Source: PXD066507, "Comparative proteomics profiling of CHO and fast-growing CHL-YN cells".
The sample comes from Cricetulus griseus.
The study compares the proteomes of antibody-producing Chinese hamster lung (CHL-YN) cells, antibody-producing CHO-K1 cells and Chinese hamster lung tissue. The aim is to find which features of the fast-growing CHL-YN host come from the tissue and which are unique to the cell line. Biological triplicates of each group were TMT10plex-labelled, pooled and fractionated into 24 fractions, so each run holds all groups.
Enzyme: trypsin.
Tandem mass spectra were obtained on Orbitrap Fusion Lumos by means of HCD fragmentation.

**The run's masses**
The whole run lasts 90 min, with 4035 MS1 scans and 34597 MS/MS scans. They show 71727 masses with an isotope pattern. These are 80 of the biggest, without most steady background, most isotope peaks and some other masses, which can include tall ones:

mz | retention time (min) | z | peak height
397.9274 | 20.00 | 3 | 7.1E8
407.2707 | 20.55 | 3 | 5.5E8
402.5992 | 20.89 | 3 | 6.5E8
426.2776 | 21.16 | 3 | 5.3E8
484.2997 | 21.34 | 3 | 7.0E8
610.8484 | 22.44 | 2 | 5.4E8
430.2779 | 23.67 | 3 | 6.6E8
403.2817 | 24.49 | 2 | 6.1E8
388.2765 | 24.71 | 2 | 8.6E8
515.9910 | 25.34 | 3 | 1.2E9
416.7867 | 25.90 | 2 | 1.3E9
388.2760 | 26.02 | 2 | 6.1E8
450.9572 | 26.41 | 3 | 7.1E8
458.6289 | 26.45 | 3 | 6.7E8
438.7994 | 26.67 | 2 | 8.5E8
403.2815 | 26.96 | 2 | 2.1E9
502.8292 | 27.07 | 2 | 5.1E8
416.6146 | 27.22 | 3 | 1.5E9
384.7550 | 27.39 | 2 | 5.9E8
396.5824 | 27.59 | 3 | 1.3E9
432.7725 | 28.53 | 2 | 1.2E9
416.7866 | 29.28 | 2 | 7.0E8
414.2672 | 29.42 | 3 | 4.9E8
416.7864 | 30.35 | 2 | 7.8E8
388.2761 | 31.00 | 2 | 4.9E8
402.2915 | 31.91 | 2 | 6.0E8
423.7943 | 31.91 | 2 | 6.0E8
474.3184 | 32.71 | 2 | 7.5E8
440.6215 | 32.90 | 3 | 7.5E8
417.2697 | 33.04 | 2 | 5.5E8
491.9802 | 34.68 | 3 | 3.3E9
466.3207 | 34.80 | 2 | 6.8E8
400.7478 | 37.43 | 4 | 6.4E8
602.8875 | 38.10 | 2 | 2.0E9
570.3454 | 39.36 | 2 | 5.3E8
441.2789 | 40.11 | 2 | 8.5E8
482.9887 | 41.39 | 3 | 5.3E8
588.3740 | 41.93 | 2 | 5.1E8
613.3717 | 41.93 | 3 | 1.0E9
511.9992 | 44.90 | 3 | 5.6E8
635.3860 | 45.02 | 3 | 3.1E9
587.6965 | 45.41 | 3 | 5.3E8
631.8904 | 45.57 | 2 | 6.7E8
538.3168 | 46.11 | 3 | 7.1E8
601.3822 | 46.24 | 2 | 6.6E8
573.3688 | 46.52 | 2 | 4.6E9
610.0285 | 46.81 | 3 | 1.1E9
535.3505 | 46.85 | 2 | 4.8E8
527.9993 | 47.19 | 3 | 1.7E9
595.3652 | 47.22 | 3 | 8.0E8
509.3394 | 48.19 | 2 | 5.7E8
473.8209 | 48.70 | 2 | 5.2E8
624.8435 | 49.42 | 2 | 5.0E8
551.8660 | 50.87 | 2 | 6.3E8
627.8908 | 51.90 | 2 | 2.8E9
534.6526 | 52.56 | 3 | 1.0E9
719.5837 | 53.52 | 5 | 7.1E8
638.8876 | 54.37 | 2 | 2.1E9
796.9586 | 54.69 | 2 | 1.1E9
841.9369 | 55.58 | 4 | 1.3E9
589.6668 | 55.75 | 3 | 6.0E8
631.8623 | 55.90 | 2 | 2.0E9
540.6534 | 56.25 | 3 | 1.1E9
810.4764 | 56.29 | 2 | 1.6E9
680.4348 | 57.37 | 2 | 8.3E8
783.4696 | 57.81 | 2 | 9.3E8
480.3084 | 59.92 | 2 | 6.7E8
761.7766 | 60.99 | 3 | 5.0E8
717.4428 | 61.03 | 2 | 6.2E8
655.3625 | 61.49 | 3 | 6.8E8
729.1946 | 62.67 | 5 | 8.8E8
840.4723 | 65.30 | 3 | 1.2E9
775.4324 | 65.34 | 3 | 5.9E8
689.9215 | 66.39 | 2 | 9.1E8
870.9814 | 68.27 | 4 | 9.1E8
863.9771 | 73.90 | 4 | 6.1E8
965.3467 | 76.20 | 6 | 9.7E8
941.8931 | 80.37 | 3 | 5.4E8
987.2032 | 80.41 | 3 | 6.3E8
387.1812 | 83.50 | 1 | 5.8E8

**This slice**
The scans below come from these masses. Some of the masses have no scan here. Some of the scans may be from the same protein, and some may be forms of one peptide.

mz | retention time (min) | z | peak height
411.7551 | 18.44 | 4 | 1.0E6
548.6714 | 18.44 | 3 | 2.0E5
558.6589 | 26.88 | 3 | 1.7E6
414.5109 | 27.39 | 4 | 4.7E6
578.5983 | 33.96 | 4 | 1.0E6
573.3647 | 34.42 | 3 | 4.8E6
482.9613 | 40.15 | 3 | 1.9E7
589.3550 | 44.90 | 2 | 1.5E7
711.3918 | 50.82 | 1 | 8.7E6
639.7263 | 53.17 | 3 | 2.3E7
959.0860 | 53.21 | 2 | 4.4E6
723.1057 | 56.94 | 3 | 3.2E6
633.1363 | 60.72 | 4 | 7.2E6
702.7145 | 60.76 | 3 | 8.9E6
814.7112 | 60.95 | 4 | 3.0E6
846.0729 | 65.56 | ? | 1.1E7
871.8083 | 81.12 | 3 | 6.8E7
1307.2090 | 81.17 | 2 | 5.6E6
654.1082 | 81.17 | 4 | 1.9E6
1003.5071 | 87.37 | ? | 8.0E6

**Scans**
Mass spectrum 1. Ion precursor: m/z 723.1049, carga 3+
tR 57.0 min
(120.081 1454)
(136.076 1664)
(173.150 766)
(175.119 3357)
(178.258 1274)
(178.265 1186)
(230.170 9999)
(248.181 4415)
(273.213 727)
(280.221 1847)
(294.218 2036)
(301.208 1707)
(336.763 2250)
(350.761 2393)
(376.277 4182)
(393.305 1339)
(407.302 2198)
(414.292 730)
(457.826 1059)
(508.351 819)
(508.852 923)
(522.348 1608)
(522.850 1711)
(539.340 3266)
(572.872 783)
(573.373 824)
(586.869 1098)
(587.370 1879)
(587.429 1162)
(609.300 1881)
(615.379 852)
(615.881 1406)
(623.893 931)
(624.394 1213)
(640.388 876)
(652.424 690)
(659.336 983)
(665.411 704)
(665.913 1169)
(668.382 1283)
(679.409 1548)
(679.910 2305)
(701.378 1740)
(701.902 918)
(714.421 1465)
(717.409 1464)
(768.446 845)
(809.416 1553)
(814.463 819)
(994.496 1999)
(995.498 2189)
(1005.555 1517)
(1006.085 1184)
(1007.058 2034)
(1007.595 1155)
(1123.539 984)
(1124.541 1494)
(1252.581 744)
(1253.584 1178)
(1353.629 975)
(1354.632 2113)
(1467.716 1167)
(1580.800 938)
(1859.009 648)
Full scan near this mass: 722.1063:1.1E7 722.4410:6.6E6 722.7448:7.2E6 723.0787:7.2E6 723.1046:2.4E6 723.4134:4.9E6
Best match: (+229.16)-AISEQTGK(+229.16)ELLYK(+229.16), 0.90
Protein: ATP-citrate synthase (Acly, A0A9J7GE25)
Peak annotations:
230.17 → cleaved tag
376.28 → y(1)
539.34 → y(2)
301.21 → b(1)
136.08 → Y immonium
701.90 → b(9)^2+
414.29 → b(2)
273.21 → a(1)
652.42 → y(3)
Likely also present: (+229.16)-K(+229.16)LLTEEGQSLGTFER [z=3] - y(1) 175.12, y(5) 609.30, y(7) 809.42, y(9) 994.50, y(10) 1123.54, y(11) 1252.58, y(12) 1353.63

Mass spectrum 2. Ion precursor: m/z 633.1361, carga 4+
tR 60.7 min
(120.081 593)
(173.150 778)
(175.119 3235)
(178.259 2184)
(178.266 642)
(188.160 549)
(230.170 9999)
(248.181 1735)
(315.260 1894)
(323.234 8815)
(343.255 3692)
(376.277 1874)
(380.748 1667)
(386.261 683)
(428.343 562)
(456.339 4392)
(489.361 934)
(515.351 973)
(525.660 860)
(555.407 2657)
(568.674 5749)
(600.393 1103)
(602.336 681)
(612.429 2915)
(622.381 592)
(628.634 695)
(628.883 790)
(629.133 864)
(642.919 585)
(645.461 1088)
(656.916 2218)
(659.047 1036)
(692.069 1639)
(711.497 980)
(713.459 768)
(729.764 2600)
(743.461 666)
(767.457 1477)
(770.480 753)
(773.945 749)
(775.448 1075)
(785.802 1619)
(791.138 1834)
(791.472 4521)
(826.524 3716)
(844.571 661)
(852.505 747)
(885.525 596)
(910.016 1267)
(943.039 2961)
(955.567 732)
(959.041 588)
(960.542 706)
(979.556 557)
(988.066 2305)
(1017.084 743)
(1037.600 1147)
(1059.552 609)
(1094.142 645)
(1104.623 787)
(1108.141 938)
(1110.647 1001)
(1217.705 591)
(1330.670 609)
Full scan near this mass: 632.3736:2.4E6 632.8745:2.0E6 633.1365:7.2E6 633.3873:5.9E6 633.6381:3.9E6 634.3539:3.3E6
Best match: (+229.16)-LLVGVDEK(+229.16)LNTEDIK(+229.16)R, 0.99
Protein: ATP-citrate synthase (Acly, A0A9J7GE25)
Peak annotations:
230.17 → cleaved tag
323.23 → y(3)^2+
568.67 → y(10)^3+
456.34 → b(2)
826.52 → b(6)
343.26 → b(1)
175.12 → y(1)
943.04 → b(13)^2+
612.43 → b(4)
555.41 → b(3)
729.76 → y(15)^3+
988.07 → y(13)^2+
656.92 → b(8)^2+
315.26 → a(1)
380.75 → y(4)^2+
692.07 → y(14)^3+
785.80 → b(15)^3+
910.02 → y(11)^2+
1037.60 → y(14)^2+
600.39 → internal-EK(+229.16)L
645.46 → y(3)
659.05 → y(13)^3+
711.50 → b(5)
515.35 → y(2)-17
629.13 → prec-17^4+ iso1
525.66 → y(9)^3+
628.88 → prec-17^4+
1104.62 → y(7)
713.46 → b(9)^2+
770.48 → b(10)^2+
852.51 → y(10)^2+
955.57 → b(7)
628.63 → prec-18^4+
602.34 → internal-DEK(+229.16)
743.46 → y(4)-17
1094.14 → y(15)^2+
885.53 → b(12)^2+
1217.71 → y(8)
428.34 → a(2)
979.56 → y(13)-17^2+

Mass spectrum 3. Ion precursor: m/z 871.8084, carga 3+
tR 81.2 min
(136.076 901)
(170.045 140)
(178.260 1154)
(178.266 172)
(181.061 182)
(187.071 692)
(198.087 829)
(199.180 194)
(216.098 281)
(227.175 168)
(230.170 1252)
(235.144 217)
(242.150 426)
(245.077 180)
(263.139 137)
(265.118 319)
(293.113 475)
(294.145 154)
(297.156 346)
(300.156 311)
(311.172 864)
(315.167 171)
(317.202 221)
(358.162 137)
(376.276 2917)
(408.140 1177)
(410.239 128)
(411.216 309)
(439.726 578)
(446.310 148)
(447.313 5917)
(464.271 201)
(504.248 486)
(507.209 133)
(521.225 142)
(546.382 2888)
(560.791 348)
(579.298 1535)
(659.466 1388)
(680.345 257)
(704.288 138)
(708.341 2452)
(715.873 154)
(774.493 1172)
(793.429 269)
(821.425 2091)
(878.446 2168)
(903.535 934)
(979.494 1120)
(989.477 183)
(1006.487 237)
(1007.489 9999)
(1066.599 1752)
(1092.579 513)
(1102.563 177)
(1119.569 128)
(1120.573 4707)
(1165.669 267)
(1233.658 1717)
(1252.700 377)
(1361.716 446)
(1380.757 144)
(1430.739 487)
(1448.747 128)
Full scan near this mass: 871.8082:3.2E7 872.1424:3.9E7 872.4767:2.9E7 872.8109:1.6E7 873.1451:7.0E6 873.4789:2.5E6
Best match: (+229.16)-SFDELGEIIQSVYEDLVAK(+229.16), 0.99
Protein: ATP-citrate synthase (Acly, A0A9J7GE25)
Peak annotations:
1007.49 → b(7)
447.31 → y(2)
1120.57 → b(8)
376.28 → y(1)
546.38 → y(3)
708.34 → b(4)
878.45 → b(6)
821.43 → b(5)
1066.60 → y(7)
1233.66 → b(9)
579.30 → b(3)
659.47 → y(4)
230.17 → cleaved tag
408.14 → internal-YED
774.49 → y(5)
979.49 → a(7)
903.54 → y(6)
136.08 → Y immonium
198.09 → internal-QS-18
187.07 → internal-GE
1092.58 → a(8)
1430.74 → b(11)-18
293.11 → internal-YE
1361.72 → b(10)
242.15 → internal-IQ
1252.70 → y(9)
297.16 → internal-QSV-18
265.12 → internal-YE-28
300.16 → internal-ELG
216.10 → internal-QS
793.43 → a(5)
1165.67 → y(8)
680.35 → a(4)
317.20 → b(1)
235.14 → internal-VY-28
464.27 → b(2)
199.18 → internal-II-28
989.48 → b(7)-18
245.08 → internal-DE
1102.56 → b(8)-18
315.17 → internal-QSV
227.18 → internal-II
1380.76 → y(10)
521.23 → internal-YEDL
358.16 → internal-DEL
263.14 → internal-VY
507.21 → internal-VYED
1448.75 → b(11)

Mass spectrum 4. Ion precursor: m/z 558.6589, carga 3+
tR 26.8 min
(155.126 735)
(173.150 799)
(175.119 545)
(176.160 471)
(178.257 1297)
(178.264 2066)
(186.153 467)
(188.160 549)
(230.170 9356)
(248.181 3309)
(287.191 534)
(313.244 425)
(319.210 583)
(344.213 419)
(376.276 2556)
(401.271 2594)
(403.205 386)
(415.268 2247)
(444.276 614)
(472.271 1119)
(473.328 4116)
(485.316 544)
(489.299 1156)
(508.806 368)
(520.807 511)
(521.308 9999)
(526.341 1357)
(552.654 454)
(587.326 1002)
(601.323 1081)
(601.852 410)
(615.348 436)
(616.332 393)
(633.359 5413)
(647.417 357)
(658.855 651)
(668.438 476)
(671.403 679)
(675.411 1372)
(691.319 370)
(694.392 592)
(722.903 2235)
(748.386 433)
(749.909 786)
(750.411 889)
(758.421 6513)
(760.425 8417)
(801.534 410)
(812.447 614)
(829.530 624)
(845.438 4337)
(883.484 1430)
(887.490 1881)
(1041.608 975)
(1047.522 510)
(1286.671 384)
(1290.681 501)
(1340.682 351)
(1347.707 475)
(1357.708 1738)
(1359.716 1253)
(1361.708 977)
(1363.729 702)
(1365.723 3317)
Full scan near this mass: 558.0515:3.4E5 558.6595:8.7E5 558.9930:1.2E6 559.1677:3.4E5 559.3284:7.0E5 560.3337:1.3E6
Best match: (+229.16)-GGQK(+229.16)PDC(+57.02)PK(+229.16), 0.99
Protein: Isoaspartyl peptidase/L-asparaginase (Asrgl1, A0A9J7JDP9)
Peak annotations:
521.31 → b(6)^2+
230.17 → cleaved tag
633.36 → y(3)
845.44 → y(5)
473.33 → y(2)
376.28 → y(1)
415.27 → b(4)^2+
472.27 → b(3)
601.32 → b(7)^2+
1041.61 → b(6)
829.53 → b(4)
444.28 → a(3)
694.39 → y(8)^2+
287.19 → b(1)
552.65 → prec-18^3+
615.35 → y(3)-18
748.39 → y(4)
344.21 → b(2)
601.85 → y(6)^2+
801.53 → a(4)
616.33 → y(3)-17

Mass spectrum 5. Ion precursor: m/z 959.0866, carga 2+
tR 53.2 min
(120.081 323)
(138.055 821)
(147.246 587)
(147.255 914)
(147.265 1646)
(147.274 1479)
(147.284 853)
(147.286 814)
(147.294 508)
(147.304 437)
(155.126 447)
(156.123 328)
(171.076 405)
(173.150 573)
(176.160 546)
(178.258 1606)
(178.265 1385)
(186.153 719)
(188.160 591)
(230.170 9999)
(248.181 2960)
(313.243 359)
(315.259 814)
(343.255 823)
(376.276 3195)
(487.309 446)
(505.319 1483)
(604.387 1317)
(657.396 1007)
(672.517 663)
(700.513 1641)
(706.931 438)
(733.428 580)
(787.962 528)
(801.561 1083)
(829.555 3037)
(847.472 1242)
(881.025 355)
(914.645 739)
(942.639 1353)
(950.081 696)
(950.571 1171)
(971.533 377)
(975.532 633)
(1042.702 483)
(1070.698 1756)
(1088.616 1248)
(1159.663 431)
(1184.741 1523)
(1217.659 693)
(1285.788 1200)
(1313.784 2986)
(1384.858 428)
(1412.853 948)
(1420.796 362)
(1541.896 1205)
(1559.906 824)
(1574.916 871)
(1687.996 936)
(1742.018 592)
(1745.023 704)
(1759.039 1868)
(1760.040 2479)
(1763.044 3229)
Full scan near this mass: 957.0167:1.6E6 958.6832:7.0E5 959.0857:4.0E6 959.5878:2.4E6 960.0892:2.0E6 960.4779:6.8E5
Best match: (+229.16)-LK(+229.16)ELQNEVEK(+229.16), 0.99
Protein: Polyadenylate-binding protein 2 (Pabpn1, A0A8C2MNX0)
Peak annotations:
230.17 → cleaved tag
376.28 → y(1)
829.56 → b(3)
1313.78 → b(7)
1070.70 → b(5)
700.51 → b(2)
1184.74 → b(6)
505.32 → y(2)
942.64 → b(4)
604.39 → y(3)
1088.62 → y(7)
847.47 → y(5)
1541.90 → b(9)
1285.79 → a(7)
950.57 → prec-17^2+
801.56 → a(3)
657.40 → b(7)^2+
1412.85 → b(8)
1574.92 → y(9)
343.26 → b(1)
315.26 → a(1)
914.65 → a(4)
950.08 → prec-18^2+
1217.66 → y(8)
672.52 → a(2)
975.53 → y(6)
733.43 → y(4)
787.96 → y(9)^2+
1042.70 → a(5)
487.31 → y(2)-18
706.93 → b(8)^2+
1384.86 → a(8)

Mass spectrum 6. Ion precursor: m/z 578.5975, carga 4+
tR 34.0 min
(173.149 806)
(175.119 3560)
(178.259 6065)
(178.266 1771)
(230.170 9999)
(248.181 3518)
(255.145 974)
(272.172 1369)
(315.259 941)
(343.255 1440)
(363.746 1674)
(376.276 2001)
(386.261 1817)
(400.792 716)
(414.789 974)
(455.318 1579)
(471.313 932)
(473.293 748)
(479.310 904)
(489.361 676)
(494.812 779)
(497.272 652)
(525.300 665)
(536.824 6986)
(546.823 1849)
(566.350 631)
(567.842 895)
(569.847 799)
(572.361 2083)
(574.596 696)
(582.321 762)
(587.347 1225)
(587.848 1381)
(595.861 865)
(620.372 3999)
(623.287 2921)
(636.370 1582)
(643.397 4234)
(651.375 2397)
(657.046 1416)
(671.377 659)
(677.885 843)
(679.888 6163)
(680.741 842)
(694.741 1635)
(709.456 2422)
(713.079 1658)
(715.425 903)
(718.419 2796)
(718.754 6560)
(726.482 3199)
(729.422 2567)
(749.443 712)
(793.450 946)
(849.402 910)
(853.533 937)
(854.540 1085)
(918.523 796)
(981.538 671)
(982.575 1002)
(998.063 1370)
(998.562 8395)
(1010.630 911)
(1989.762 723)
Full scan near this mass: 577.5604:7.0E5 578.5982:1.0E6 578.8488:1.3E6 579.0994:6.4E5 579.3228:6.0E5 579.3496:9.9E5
Best match: (+229.16)-IQK(+229.16)EDTQGVQPK(+229.16)PR, 0.99
Protein: Lipase maturation factor (Lmf1, A0A8C2MBD1)
Peak annotations:
230.17 → cleaved tag
536.82 → b(5)^2+
679.89 → b(8)^2+
620.37 → y(9)^2+
175.12 → y(1)
726.48 → y(4)
729.42 → b(9)^2+
709.46 → y(4)-17
651.38 → b(7)^2+
363.75 → y(4)^2+
343.26 → b(1)
657.05 → y(13)^3+
587.85 → b(6)^2+ iso1
272.17 → y(2)
587.35 → b(6)^2+
854.54 → y(5)
414.79 → b(3)^2+
255.15 → y(2)-17
793.45 → b(10)^2+
315.26 → a(1)
471.31 → b(2)
1010.63 → y(7)
479.31 → b(4)^2+
677.89 → y(10)^2+
680.74 → b(12)^3+
569.85 → y(8)^2+
671.38 → b(8)-17^2+

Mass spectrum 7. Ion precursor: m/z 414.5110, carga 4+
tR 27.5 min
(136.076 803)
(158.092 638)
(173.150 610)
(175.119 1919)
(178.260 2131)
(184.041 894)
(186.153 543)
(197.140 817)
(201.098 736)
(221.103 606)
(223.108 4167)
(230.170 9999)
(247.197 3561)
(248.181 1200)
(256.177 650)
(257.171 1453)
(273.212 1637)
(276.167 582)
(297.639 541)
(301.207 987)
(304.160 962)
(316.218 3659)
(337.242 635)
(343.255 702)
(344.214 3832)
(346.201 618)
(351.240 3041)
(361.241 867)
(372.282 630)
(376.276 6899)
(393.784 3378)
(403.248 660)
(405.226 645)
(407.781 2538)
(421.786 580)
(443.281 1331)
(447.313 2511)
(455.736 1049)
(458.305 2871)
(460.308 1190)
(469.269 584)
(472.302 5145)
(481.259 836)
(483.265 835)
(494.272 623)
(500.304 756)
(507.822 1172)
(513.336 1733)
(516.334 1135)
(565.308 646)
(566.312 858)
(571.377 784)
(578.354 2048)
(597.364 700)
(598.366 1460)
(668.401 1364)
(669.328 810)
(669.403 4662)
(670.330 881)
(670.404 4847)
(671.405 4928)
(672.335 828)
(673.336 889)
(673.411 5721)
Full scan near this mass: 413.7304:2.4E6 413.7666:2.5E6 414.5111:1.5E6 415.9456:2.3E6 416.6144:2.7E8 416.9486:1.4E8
Best match: (+229.16)-K(+229.16)NLEAQHK(+229.16), 0.99
Protein: Septin-7 (H671_4g12516, A0A061I6G9)
Peak annotations:
230.17 → cleaved tag
376.28 → y(1)
472.30 → b(4)^2+
351.24 → b(2)^2+
407.78 → b(3)^2+
513.34 → y(2)
257.17 → y(2)^2+
507.82 → b(5)^2+
469.27 → y(6)-17^2+

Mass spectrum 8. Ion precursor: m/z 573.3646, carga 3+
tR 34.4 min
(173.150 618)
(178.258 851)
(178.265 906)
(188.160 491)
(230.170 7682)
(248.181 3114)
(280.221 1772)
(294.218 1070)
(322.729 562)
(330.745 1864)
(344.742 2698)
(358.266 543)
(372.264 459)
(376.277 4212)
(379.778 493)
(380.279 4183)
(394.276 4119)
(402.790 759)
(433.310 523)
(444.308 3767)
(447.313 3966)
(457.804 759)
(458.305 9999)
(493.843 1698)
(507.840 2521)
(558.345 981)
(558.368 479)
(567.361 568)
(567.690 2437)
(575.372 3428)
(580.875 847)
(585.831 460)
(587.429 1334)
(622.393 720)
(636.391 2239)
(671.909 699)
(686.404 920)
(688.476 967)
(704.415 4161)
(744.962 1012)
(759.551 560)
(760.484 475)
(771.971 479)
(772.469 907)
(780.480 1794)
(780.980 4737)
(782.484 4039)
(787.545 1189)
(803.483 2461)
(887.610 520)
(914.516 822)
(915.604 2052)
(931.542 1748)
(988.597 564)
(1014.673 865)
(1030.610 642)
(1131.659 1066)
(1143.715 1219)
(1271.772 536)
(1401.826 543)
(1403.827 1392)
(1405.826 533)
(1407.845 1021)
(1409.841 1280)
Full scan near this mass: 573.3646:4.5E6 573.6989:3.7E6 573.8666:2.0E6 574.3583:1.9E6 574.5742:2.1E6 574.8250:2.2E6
Best match: (+229.16)-K(+229.16)TVQVEQAK(+229.16), 0.99
Protein: Septin-7 (H671_4g12516, A0A061I6G9)
Peak annotations:
458.31 → b(4)^2+
230.17 → cleaved tag
376.28 → y(1)
704.42 → y(4)
394.28 → b(3)^2+
447.31 → y(2)
575.37 → y(3)
344.74 → b(2)^2+
507.84 → b(5)^2+
803.48 → y(5)
567.69 → prec-17^3+
636.39 → b(7)^2+
915.60 → b(4)
931.54 → y(6)
587.43 → b(1)
1143.72 → b(6)
787.55 → b(3)
294.22 → b(1)^2+
1131.66 → y(8)
558.35 → y(3)-17
688.48 → b(2)
686.40 → y(4)-18
1014.67 → b(5)
914.52 → y(6)-17
671.91 → b(8)^2+
1030.61 → y(7)
567.36 → prec-18^3+
759.55 → a(3)
358.27 → y(1)-18
1271.77 → b(7)
887.61 → a(4)

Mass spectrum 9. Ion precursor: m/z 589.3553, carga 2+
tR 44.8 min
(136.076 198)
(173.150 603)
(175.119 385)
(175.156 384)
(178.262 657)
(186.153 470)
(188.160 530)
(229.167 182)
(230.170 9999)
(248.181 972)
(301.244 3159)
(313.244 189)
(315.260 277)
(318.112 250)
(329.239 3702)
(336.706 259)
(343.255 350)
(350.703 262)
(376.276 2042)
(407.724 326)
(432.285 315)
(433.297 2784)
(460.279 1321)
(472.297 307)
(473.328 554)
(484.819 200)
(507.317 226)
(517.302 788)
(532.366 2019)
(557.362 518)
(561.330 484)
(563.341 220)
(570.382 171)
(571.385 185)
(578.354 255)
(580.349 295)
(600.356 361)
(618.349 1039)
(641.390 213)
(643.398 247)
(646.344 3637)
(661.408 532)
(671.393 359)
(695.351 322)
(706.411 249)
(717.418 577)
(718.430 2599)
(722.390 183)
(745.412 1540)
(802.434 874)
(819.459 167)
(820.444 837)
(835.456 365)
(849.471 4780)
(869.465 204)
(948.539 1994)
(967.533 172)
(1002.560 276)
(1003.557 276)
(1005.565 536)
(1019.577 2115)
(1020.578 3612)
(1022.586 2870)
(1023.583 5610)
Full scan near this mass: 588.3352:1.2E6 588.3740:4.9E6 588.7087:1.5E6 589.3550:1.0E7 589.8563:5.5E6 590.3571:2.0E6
Best match: (+229.16)-VMGEVGK(+229.16), 0.99
Protein: ATP-citrate synthase (Acly, A0A9J7GE25)
Peak annotations:
230.17 → cleaved tag
849.47 → y(6)
329.24 → b(1)
646.34 → b(4)
301.24 → a(1)
433.30 → y(2)
718.43 → y(5)
376.28 → y(1)
532.37 → y(3)
745.41 → b(5)
460.28 → b(2)
618.35 → a(4)
802.43 → b(6)
517.30 → b(3)
717.42 → a(5)
661.41 → y(4)
432.29 → a(2)
580.35 → prec-18^2+
318.11 → internal-MGE
643.40 → y(4)-18

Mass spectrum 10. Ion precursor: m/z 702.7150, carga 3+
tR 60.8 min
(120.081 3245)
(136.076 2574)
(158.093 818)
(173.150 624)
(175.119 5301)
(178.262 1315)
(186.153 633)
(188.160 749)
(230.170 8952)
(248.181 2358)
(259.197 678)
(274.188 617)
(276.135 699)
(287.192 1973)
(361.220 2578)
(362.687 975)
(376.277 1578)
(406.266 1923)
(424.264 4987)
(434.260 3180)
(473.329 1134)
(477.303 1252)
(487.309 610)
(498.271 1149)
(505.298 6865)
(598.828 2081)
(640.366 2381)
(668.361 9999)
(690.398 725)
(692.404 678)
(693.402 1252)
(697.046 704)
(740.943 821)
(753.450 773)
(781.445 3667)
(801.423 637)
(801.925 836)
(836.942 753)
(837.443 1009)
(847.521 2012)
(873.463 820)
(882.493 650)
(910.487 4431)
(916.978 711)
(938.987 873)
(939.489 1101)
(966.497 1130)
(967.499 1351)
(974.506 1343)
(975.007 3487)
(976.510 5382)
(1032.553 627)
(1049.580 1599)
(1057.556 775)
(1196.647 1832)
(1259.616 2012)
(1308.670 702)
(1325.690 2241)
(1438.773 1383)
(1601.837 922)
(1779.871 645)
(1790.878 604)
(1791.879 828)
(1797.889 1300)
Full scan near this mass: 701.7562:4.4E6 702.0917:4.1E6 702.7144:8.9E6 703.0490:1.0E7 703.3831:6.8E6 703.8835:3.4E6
Best match: (+229.16)-GFAYIEFSDK(+229.16)ESVR, 0.99
Protein: Polyadenylate-binding protein 2 (Pabpn1, A0A8C2MNX0)
Peak annotations:
668.36 → b(4)
230.17 → cleaved tag
505.30 → b(3)
175.12 → y(1)
424.26 → y(5)^2+
910.49 → b(6)
781.45 → b(5)
120.08 → F immonium
434.26 → b(2)
361.22 → y(3)
136.08 → Y immonium
640.37 → a(4)
1325.69 → y(9)
598.83 → y(8)^2+
847.52 → y(5)
1259.62 → b(9)
287.19 → b(1)
406.27 → a(2)
1196.65 → y(8)
1049.58 → y(7)
1438.77 → y(10)
477.30 → a(3)
837.44 → y(12)^2+ iso1
1601.84 → y(11)
801.93 → y(11)^2+ iso1
873.46 → b(11)^2+
158.09 → y(1)-17
1057.56 → b(7)
753.45 → a(5)
836.94 → y(12)^2+
916.98 → b(12)^2+
697.05 → prec-17^3+
1308.67 → y(9)-17
259.20 → a(1)
882.49 → a(6)
801.42 → y(11)^2+
1032.55 → y(7)-17
274.19 → y(2)
487.31 → internal-K(+229.16)E

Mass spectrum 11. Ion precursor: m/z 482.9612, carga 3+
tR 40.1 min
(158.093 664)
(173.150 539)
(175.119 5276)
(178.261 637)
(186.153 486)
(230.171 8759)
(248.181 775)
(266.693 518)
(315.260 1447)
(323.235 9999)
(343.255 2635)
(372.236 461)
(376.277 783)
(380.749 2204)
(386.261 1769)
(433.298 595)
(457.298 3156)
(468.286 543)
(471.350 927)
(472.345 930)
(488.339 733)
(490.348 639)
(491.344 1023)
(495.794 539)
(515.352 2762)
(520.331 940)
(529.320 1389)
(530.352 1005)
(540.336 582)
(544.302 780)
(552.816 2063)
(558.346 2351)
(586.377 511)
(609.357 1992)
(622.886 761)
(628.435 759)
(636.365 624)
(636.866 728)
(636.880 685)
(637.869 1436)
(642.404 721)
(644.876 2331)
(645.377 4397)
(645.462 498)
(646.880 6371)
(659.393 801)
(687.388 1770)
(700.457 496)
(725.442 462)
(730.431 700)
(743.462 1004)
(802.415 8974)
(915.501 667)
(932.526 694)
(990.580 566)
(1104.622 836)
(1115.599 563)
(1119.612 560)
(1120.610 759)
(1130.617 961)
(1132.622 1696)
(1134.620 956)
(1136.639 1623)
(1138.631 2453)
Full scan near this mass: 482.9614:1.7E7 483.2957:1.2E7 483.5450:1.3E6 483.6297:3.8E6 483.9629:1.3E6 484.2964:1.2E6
Compared with scan 2, this peptide measures about 1082.65 Da lighter. Shared peaks include scan 2's b(1), y(1), y(3), y(3)^2+, y(4)^2+ and y(7). Moved by the same mass, divided by the ion's charge: scan 2's y(15)^2+ to 552.82 (y(7)^2+ here).
Best match: (+229.16)-LNTEDIK(+229.16)R, 0.99
Protein: ATP-citrate synthase (Acly, A0A9J7GE25)
Peak annotations:
323.24 → y(3)^2+
802.42 → b(5)
230.17 → cleaved tag
175.12 → y(1)
457.30 → b(2)
515.35 → y(2)-17
343.26 → b(1)
558.35 → b(3)
380.75 → y(4)^2+
552.82 → y(7)^2+
687.39 → b(4)
315.26 → a(1)
530.35 → a(3)
743.46 → y(4)-17
471.35 → internal-IK(+229.16)
1104.62 → y(7)
659.39 → a(4)
544.30 → y(7)-17^2+
628.44 → y(3)-17
636.88 → b(7)^2+
915.50 → b(6)
158.09 → y(1)-17
540.34 → b(3)-18
990.58 → y(6)
495.79 → y(6)^2+
266.69 → y(2)^2+
586.38 → internal-DIK(+229.16)
645.46 → y(3)
372.24 → y(4)-17^2+

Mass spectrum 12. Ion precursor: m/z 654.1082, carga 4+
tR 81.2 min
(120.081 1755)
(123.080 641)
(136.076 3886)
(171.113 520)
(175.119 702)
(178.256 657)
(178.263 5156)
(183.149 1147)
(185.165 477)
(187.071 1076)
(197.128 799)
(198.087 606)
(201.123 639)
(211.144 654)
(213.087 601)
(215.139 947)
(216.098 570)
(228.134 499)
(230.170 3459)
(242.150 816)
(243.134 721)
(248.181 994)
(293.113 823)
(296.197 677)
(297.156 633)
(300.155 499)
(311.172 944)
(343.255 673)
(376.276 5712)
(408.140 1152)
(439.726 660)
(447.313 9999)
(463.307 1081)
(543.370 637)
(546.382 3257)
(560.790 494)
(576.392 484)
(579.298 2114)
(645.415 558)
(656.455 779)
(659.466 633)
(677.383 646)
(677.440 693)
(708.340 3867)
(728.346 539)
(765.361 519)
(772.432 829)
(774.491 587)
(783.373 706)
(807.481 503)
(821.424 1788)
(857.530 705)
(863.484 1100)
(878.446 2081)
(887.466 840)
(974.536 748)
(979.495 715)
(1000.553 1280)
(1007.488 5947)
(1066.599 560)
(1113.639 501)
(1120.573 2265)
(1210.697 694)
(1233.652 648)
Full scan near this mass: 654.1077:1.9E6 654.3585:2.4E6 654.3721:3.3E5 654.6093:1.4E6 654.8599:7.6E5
Same neutral mass as scan 3, in a different charge state and at about the same time. The peaks in common include scan 3's b(8), b(9), y(1), y(2), y(3), y(4), y(5) and y(7).
Best match: (+229.16)-SFDELGEIIQSVYEDLVAK(+229.16), 0.99
Protein: ATP-citrate synthase (Acly, A0A9J7GE25)
Peak annotations:
447.31 → y(2)
1007.49 → b(7)
376.28 → y(1)
136.08 → Y immonium
708.34 → b(4)
230.17 → cleaved tag
546.38 → y(3)
1120.57 → b(8)
579.30 → b(3)
878.45 → b(6)
821.42 → b(5)
120.08 → F immonium
408.14 → internal-YED
187.07 → internal-GE
215.14 → internal-EL-28
293.11 → internal-YE
242.15 → internal-IQ
243.13 → internal-EL
979.50 → a(7)
1233.65 → b(9)
659.47 → y(4)
198.09 → internal-QS-18
774.49 → y(5)
216.10 → internal-QS
1066.60 → y(7)
171.11 → internal-LG
300.16 → internal-ELG

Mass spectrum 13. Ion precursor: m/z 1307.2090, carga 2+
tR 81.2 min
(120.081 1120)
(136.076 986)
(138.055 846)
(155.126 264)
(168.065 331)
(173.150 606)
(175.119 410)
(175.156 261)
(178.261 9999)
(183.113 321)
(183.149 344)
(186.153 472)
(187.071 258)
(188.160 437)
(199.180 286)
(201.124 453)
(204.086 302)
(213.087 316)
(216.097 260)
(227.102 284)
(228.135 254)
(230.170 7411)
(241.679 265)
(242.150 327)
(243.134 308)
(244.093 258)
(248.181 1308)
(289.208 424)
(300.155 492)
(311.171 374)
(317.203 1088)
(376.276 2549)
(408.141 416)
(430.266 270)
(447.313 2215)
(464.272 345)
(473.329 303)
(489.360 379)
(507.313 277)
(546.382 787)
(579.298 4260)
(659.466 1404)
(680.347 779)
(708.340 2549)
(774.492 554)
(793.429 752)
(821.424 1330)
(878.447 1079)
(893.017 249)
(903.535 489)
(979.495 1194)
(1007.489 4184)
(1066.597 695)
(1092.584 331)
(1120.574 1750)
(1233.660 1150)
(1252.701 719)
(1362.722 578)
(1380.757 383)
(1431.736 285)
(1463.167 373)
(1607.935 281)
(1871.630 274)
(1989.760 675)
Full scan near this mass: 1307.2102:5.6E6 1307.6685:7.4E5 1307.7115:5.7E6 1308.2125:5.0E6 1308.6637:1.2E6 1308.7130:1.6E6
The same neutral mass as scan 3, in a different charge state and at about the same time. The peaks in common include that scan's y(2), y(3), y(4), y(5), y(6), y(7), y(9) and y(10).
Best match: (+229.16)-SFDELGEIIQSVYEDLVAK(+229.16), 0.99
Protein: ATP-citrate synthase (Acly, A0A9J7GE25)
Peak annotations:
230.17 → cleaved tag
579.30 → b(3)
1007.49 → b(7)
376.28 → y(1)
708.34 → b(4)
447.31 → y(2)
1120.57 → b(8)
659.47 → y(4)
821.42 → b(5)
979.50 → a(7)
1233.66 → b(9)
120.08 → F immonium
317.20 → b(1)
878.45 → b(6)
136.08 → Y immonium
546.38 → y(3)
680.35 → a(4)
793.43 → a(5)
1252.70 → y(9)
1066.60 → y(7)
774.49 → y(5)
300.16 → internal-ELG
903.54 → y(6)
289.21 → a(1)
408.14 → internal-YED
1380.76 → y(10)
464.27 → b(2)
1092.58 → a(8)
242.15 → internal-IQ
243.13 → internal-EL
216.10 → internal-QS
187.07 → internal-GE

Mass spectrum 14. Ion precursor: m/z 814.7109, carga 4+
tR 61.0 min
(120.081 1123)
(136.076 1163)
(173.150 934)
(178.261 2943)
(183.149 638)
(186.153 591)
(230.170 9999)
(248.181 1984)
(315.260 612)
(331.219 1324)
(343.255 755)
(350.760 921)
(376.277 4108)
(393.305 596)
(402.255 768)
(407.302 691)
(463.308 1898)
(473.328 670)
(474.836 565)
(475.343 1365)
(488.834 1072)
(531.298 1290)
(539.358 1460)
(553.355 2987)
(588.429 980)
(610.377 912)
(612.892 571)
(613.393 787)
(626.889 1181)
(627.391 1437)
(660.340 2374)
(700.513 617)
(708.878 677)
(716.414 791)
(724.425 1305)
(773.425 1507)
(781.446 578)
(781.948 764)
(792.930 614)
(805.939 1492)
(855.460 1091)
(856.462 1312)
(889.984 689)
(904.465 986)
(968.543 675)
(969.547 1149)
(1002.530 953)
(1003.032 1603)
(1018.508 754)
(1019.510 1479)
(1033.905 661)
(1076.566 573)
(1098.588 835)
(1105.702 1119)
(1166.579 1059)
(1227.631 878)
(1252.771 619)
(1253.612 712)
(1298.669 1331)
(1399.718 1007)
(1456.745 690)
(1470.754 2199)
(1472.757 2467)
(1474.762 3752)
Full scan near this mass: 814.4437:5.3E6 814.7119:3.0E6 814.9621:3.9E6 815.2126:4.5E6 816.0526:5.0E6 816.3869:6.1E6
Best match: (+229.16)-IK(+229.16)IYEFPETDDEEENK(+229.16)LVK(+229.16), 0.99
Protein: Septin-7 (H671_4g12516, A0A061I6G9)
Peak annotations:
230.17 → cleaved tag
376.28 → y(1)
553.36 → b(5)^2+
1003.03 → y(13)^2+ iso1
627.39 → b(6)^2+ iso1
475.34 → y(2)
626.89 → b(6)^2+
136.08 → Y immonium
120.08 → F immonium
1105.70 → b(5)
488.83 → b(4)^2+
588.43 → y(3)
1002.53 → y(13)^2+
350.76 → b(2)^2+
781.95 → b(9)-17^2+
343.26 → b(1)
407.30 → b(3)^2+
1252.77 → b(6)
700.51 → b(2)
315.26 → a(1)
781.45 → y(9)^2+

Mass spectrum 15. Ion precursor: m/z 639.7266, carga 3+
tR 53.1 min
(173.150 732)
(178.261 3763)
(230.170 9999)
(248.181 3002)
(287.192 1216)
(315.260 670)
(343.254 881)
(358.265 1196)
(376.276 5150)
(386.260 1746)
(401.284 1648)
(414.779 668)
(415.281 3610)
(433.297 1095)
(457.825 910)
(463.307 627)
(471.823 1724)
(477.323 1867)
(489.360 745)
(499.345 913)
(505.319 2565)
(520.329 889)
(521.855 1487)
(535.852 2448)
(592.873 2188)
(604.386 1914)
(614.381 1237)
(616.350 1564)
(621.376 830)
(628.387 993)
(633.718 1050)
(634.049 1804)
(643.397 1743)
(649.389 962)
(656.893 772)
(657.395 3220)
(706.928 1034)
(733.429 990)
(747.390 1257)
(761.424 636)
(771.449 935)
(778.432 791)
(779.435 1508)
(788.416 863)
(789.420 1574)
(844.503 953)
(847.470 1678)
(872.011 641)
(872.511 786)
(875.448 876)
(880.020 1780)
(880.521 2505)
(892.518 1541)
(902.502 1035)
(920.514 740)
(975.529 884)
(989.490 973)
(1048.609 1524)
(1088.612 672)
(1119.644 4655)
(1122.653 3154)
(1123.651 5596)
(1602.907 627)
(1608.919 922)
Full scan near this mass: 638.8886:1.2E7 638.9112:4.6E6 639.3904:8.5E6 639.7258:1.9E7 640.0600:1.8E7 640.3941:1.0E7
Same neutral mass as scan 5, at another charge and at about the same time. The peaks in common include scan 5's b(8)^2+, y(1), y(2), y(3), y(4), y(5), y(6) and y(7).
Best match: (+229.16)-LK(+229.16)ELQNEVEK(+229.16), 0.99
Protein: Polyadenylate-binding protein 2 (Pabpn1, A0A8C2MNX0)
Peak annotations:
230.17 → cleaved tag
376.28 → y(1)
415.28 → b(3)^2+
657.40 → b(7)^2+
505.32 → y(2)
535.85 → b(5)^2+
592.87 → b(6)^2+
604.39 → y(3)
634.05 → prec-17^3+
471.82 → b(4)^2+
847.47 → y(5)
358.27 → y(1)-18
633.72 → prec-18^3+
706.93 → b(8)^2+
733.43 → y(4)
771.45 → b(9)^2+
975.53 → y(6)
343.25 → b(1)
1088.61 → y(7)
315.26 → a(1)
463.31 → b(4)-17^2+

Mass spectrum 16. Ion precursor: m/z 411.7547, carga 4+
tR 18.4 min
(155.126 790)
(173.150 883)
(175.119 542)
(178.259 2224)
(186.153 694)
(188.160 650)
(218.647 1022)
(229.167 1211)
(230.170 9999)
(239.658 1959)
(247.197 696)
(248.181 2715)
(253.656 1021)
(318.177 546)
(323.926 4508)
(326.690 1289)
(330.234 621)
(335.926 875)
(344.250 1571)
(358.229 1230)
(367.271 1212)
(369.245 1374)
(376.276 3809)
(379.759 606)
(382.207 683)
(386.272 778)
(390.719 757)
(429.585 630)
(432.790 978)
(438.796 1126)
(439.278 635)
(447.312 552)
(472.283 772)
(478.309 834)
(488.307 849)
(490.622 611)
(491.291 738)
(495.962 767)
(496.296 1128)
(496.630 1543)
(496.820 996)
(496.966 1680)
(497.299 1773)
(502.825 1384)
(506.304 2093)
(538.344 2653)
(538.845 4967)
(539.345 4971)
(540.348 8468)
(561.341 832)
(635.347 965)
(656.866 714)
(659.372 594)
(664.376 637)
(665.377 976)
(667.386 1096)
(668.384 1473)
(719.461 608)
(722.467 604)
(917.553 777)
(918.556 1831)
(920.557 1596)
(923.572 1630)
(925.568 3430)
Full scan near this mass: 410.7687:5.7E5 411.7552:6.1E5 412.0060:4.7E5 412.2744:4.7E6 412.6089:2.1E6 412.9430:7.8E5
Best match: (+229.16)-RHEQMK(+229.16)K(+229.16), 0.99
Protein: Septin-7 (H671_4g12516, A0A061I6G9)
Peak annotations:
230.17 → cleaved tag
376.28 → y(1)
506.30 → b(2)-17
326.69 → b(3)^2+
367.27 → y(2)^2+
253.66 → b(2)-17^2+
496.82 → y(4)^2+
432.79 → y(3)^2+
635.35 → b(3)-17
488.31 → y(4)-17^2+
561.34 → y(5)^2+
386.27 → b(1)
390.72 → b(4)^2+
382.21 → b(4)-17^2+
318.18 → b(3)-17^2+

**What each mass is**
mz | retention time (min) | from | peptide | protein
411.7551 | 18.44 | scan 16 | (+229.16)-RHEQMK(+229.16)K(+229.16) | Septin-7 (A0A061I6G9)
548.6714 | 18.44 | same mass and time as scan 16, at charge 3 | (+229.16)-RHEQMK(+229.16)K(+229.16) | Septin-7 (A0A061I6G9)
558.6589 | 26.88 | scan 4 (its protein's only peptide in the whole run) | (+229.16)-GGQK(+229.16)PDC(+57.02)PK(+229.16) | Asrgl1 (rests on one peptide)
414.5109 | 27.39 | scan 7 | (+229.16)-K(+229.16)NLEAQHK(+229.16) | Septin-7 (A0A061I6G9)
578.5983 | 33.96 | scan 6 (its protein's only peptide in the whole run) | (+229.16)-IQK(+229.16)EDTQGVQPK(+229.16)PR | Lmf1 (rests on one peptide)
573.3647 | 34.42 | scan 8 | (+229.16)-K(+229.16)TVQVEQAK(+229.16) | Septin-7 (A0A061I6G9)
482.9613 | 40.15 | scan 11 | (+229.16)-LNTEDIK(+229.16)R | Acly
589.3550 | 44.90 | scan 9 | (+229.16)-VMGEVGK(+229.16) | Acly
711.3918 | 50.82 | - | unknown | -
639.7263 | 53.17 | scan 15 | (+229.16)-LK(+229.16)ELQNEVEK(+229.16) | Pabpn1
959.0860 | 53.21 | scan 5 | (+229.16)-LK(+229.16)ELQNEVEK(+229.16) | Pabpn1
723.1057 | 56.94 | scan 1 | (+229.16)-AISEQTGK(+229.16)ELLYK(+229.16) | Acly
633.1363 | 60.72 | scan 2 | (+229.16)-LLVGVDEK(+229.16)LNTEDIK(+229.16)R | Acly
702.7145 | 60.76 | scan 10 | (+229.16)-GFAYIEFSDK(+229.16)ESVR | Pabpn1
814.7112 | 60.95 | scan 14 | (+229.16)-IK(+229.16)IYEFPETDDEEENK(+229.16)LVK(+229.16) | Septin-7 (A0A061I6G9)
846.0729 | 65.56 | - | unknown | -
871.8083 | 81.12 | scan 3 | (+229.16)-SFDELGEIIQSVYEDLVAK(+229.16) | Acly
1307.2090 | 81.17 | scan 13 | (+229.16)-SFDELGEIIQSVYEDLVAK(+229.16) | Acly
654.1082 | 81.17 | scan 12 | (+229.16)-SFDELGEIIQSVYEDLVAK(+229.16) | Acly
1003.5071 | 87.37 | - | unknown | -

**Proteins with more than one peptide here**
- Scans 1, 2, 3, 9, 11, 12 and 13: 5 peptides of ATP-citrate synthase (Acly, A0A9J7GE25). These scans cover residues 5-17, 152-167, 390-396 and 789-807 of its 1101 residues.
- Scans 5, 10 and 15: 2 peptides of Polyadenylate-binding protein 2 (Pabpn1, A0A8C2MNX0). These scans cover residues 132-141 and 210-223 of its 319 residues.
- Scans 7, 8, 14 and 16: 4 peptides of Septin-7 (H671_4g12516, A0A061I6G9). These scans cover residues 167-175, 298-316 and 460-473 of its 515 residues.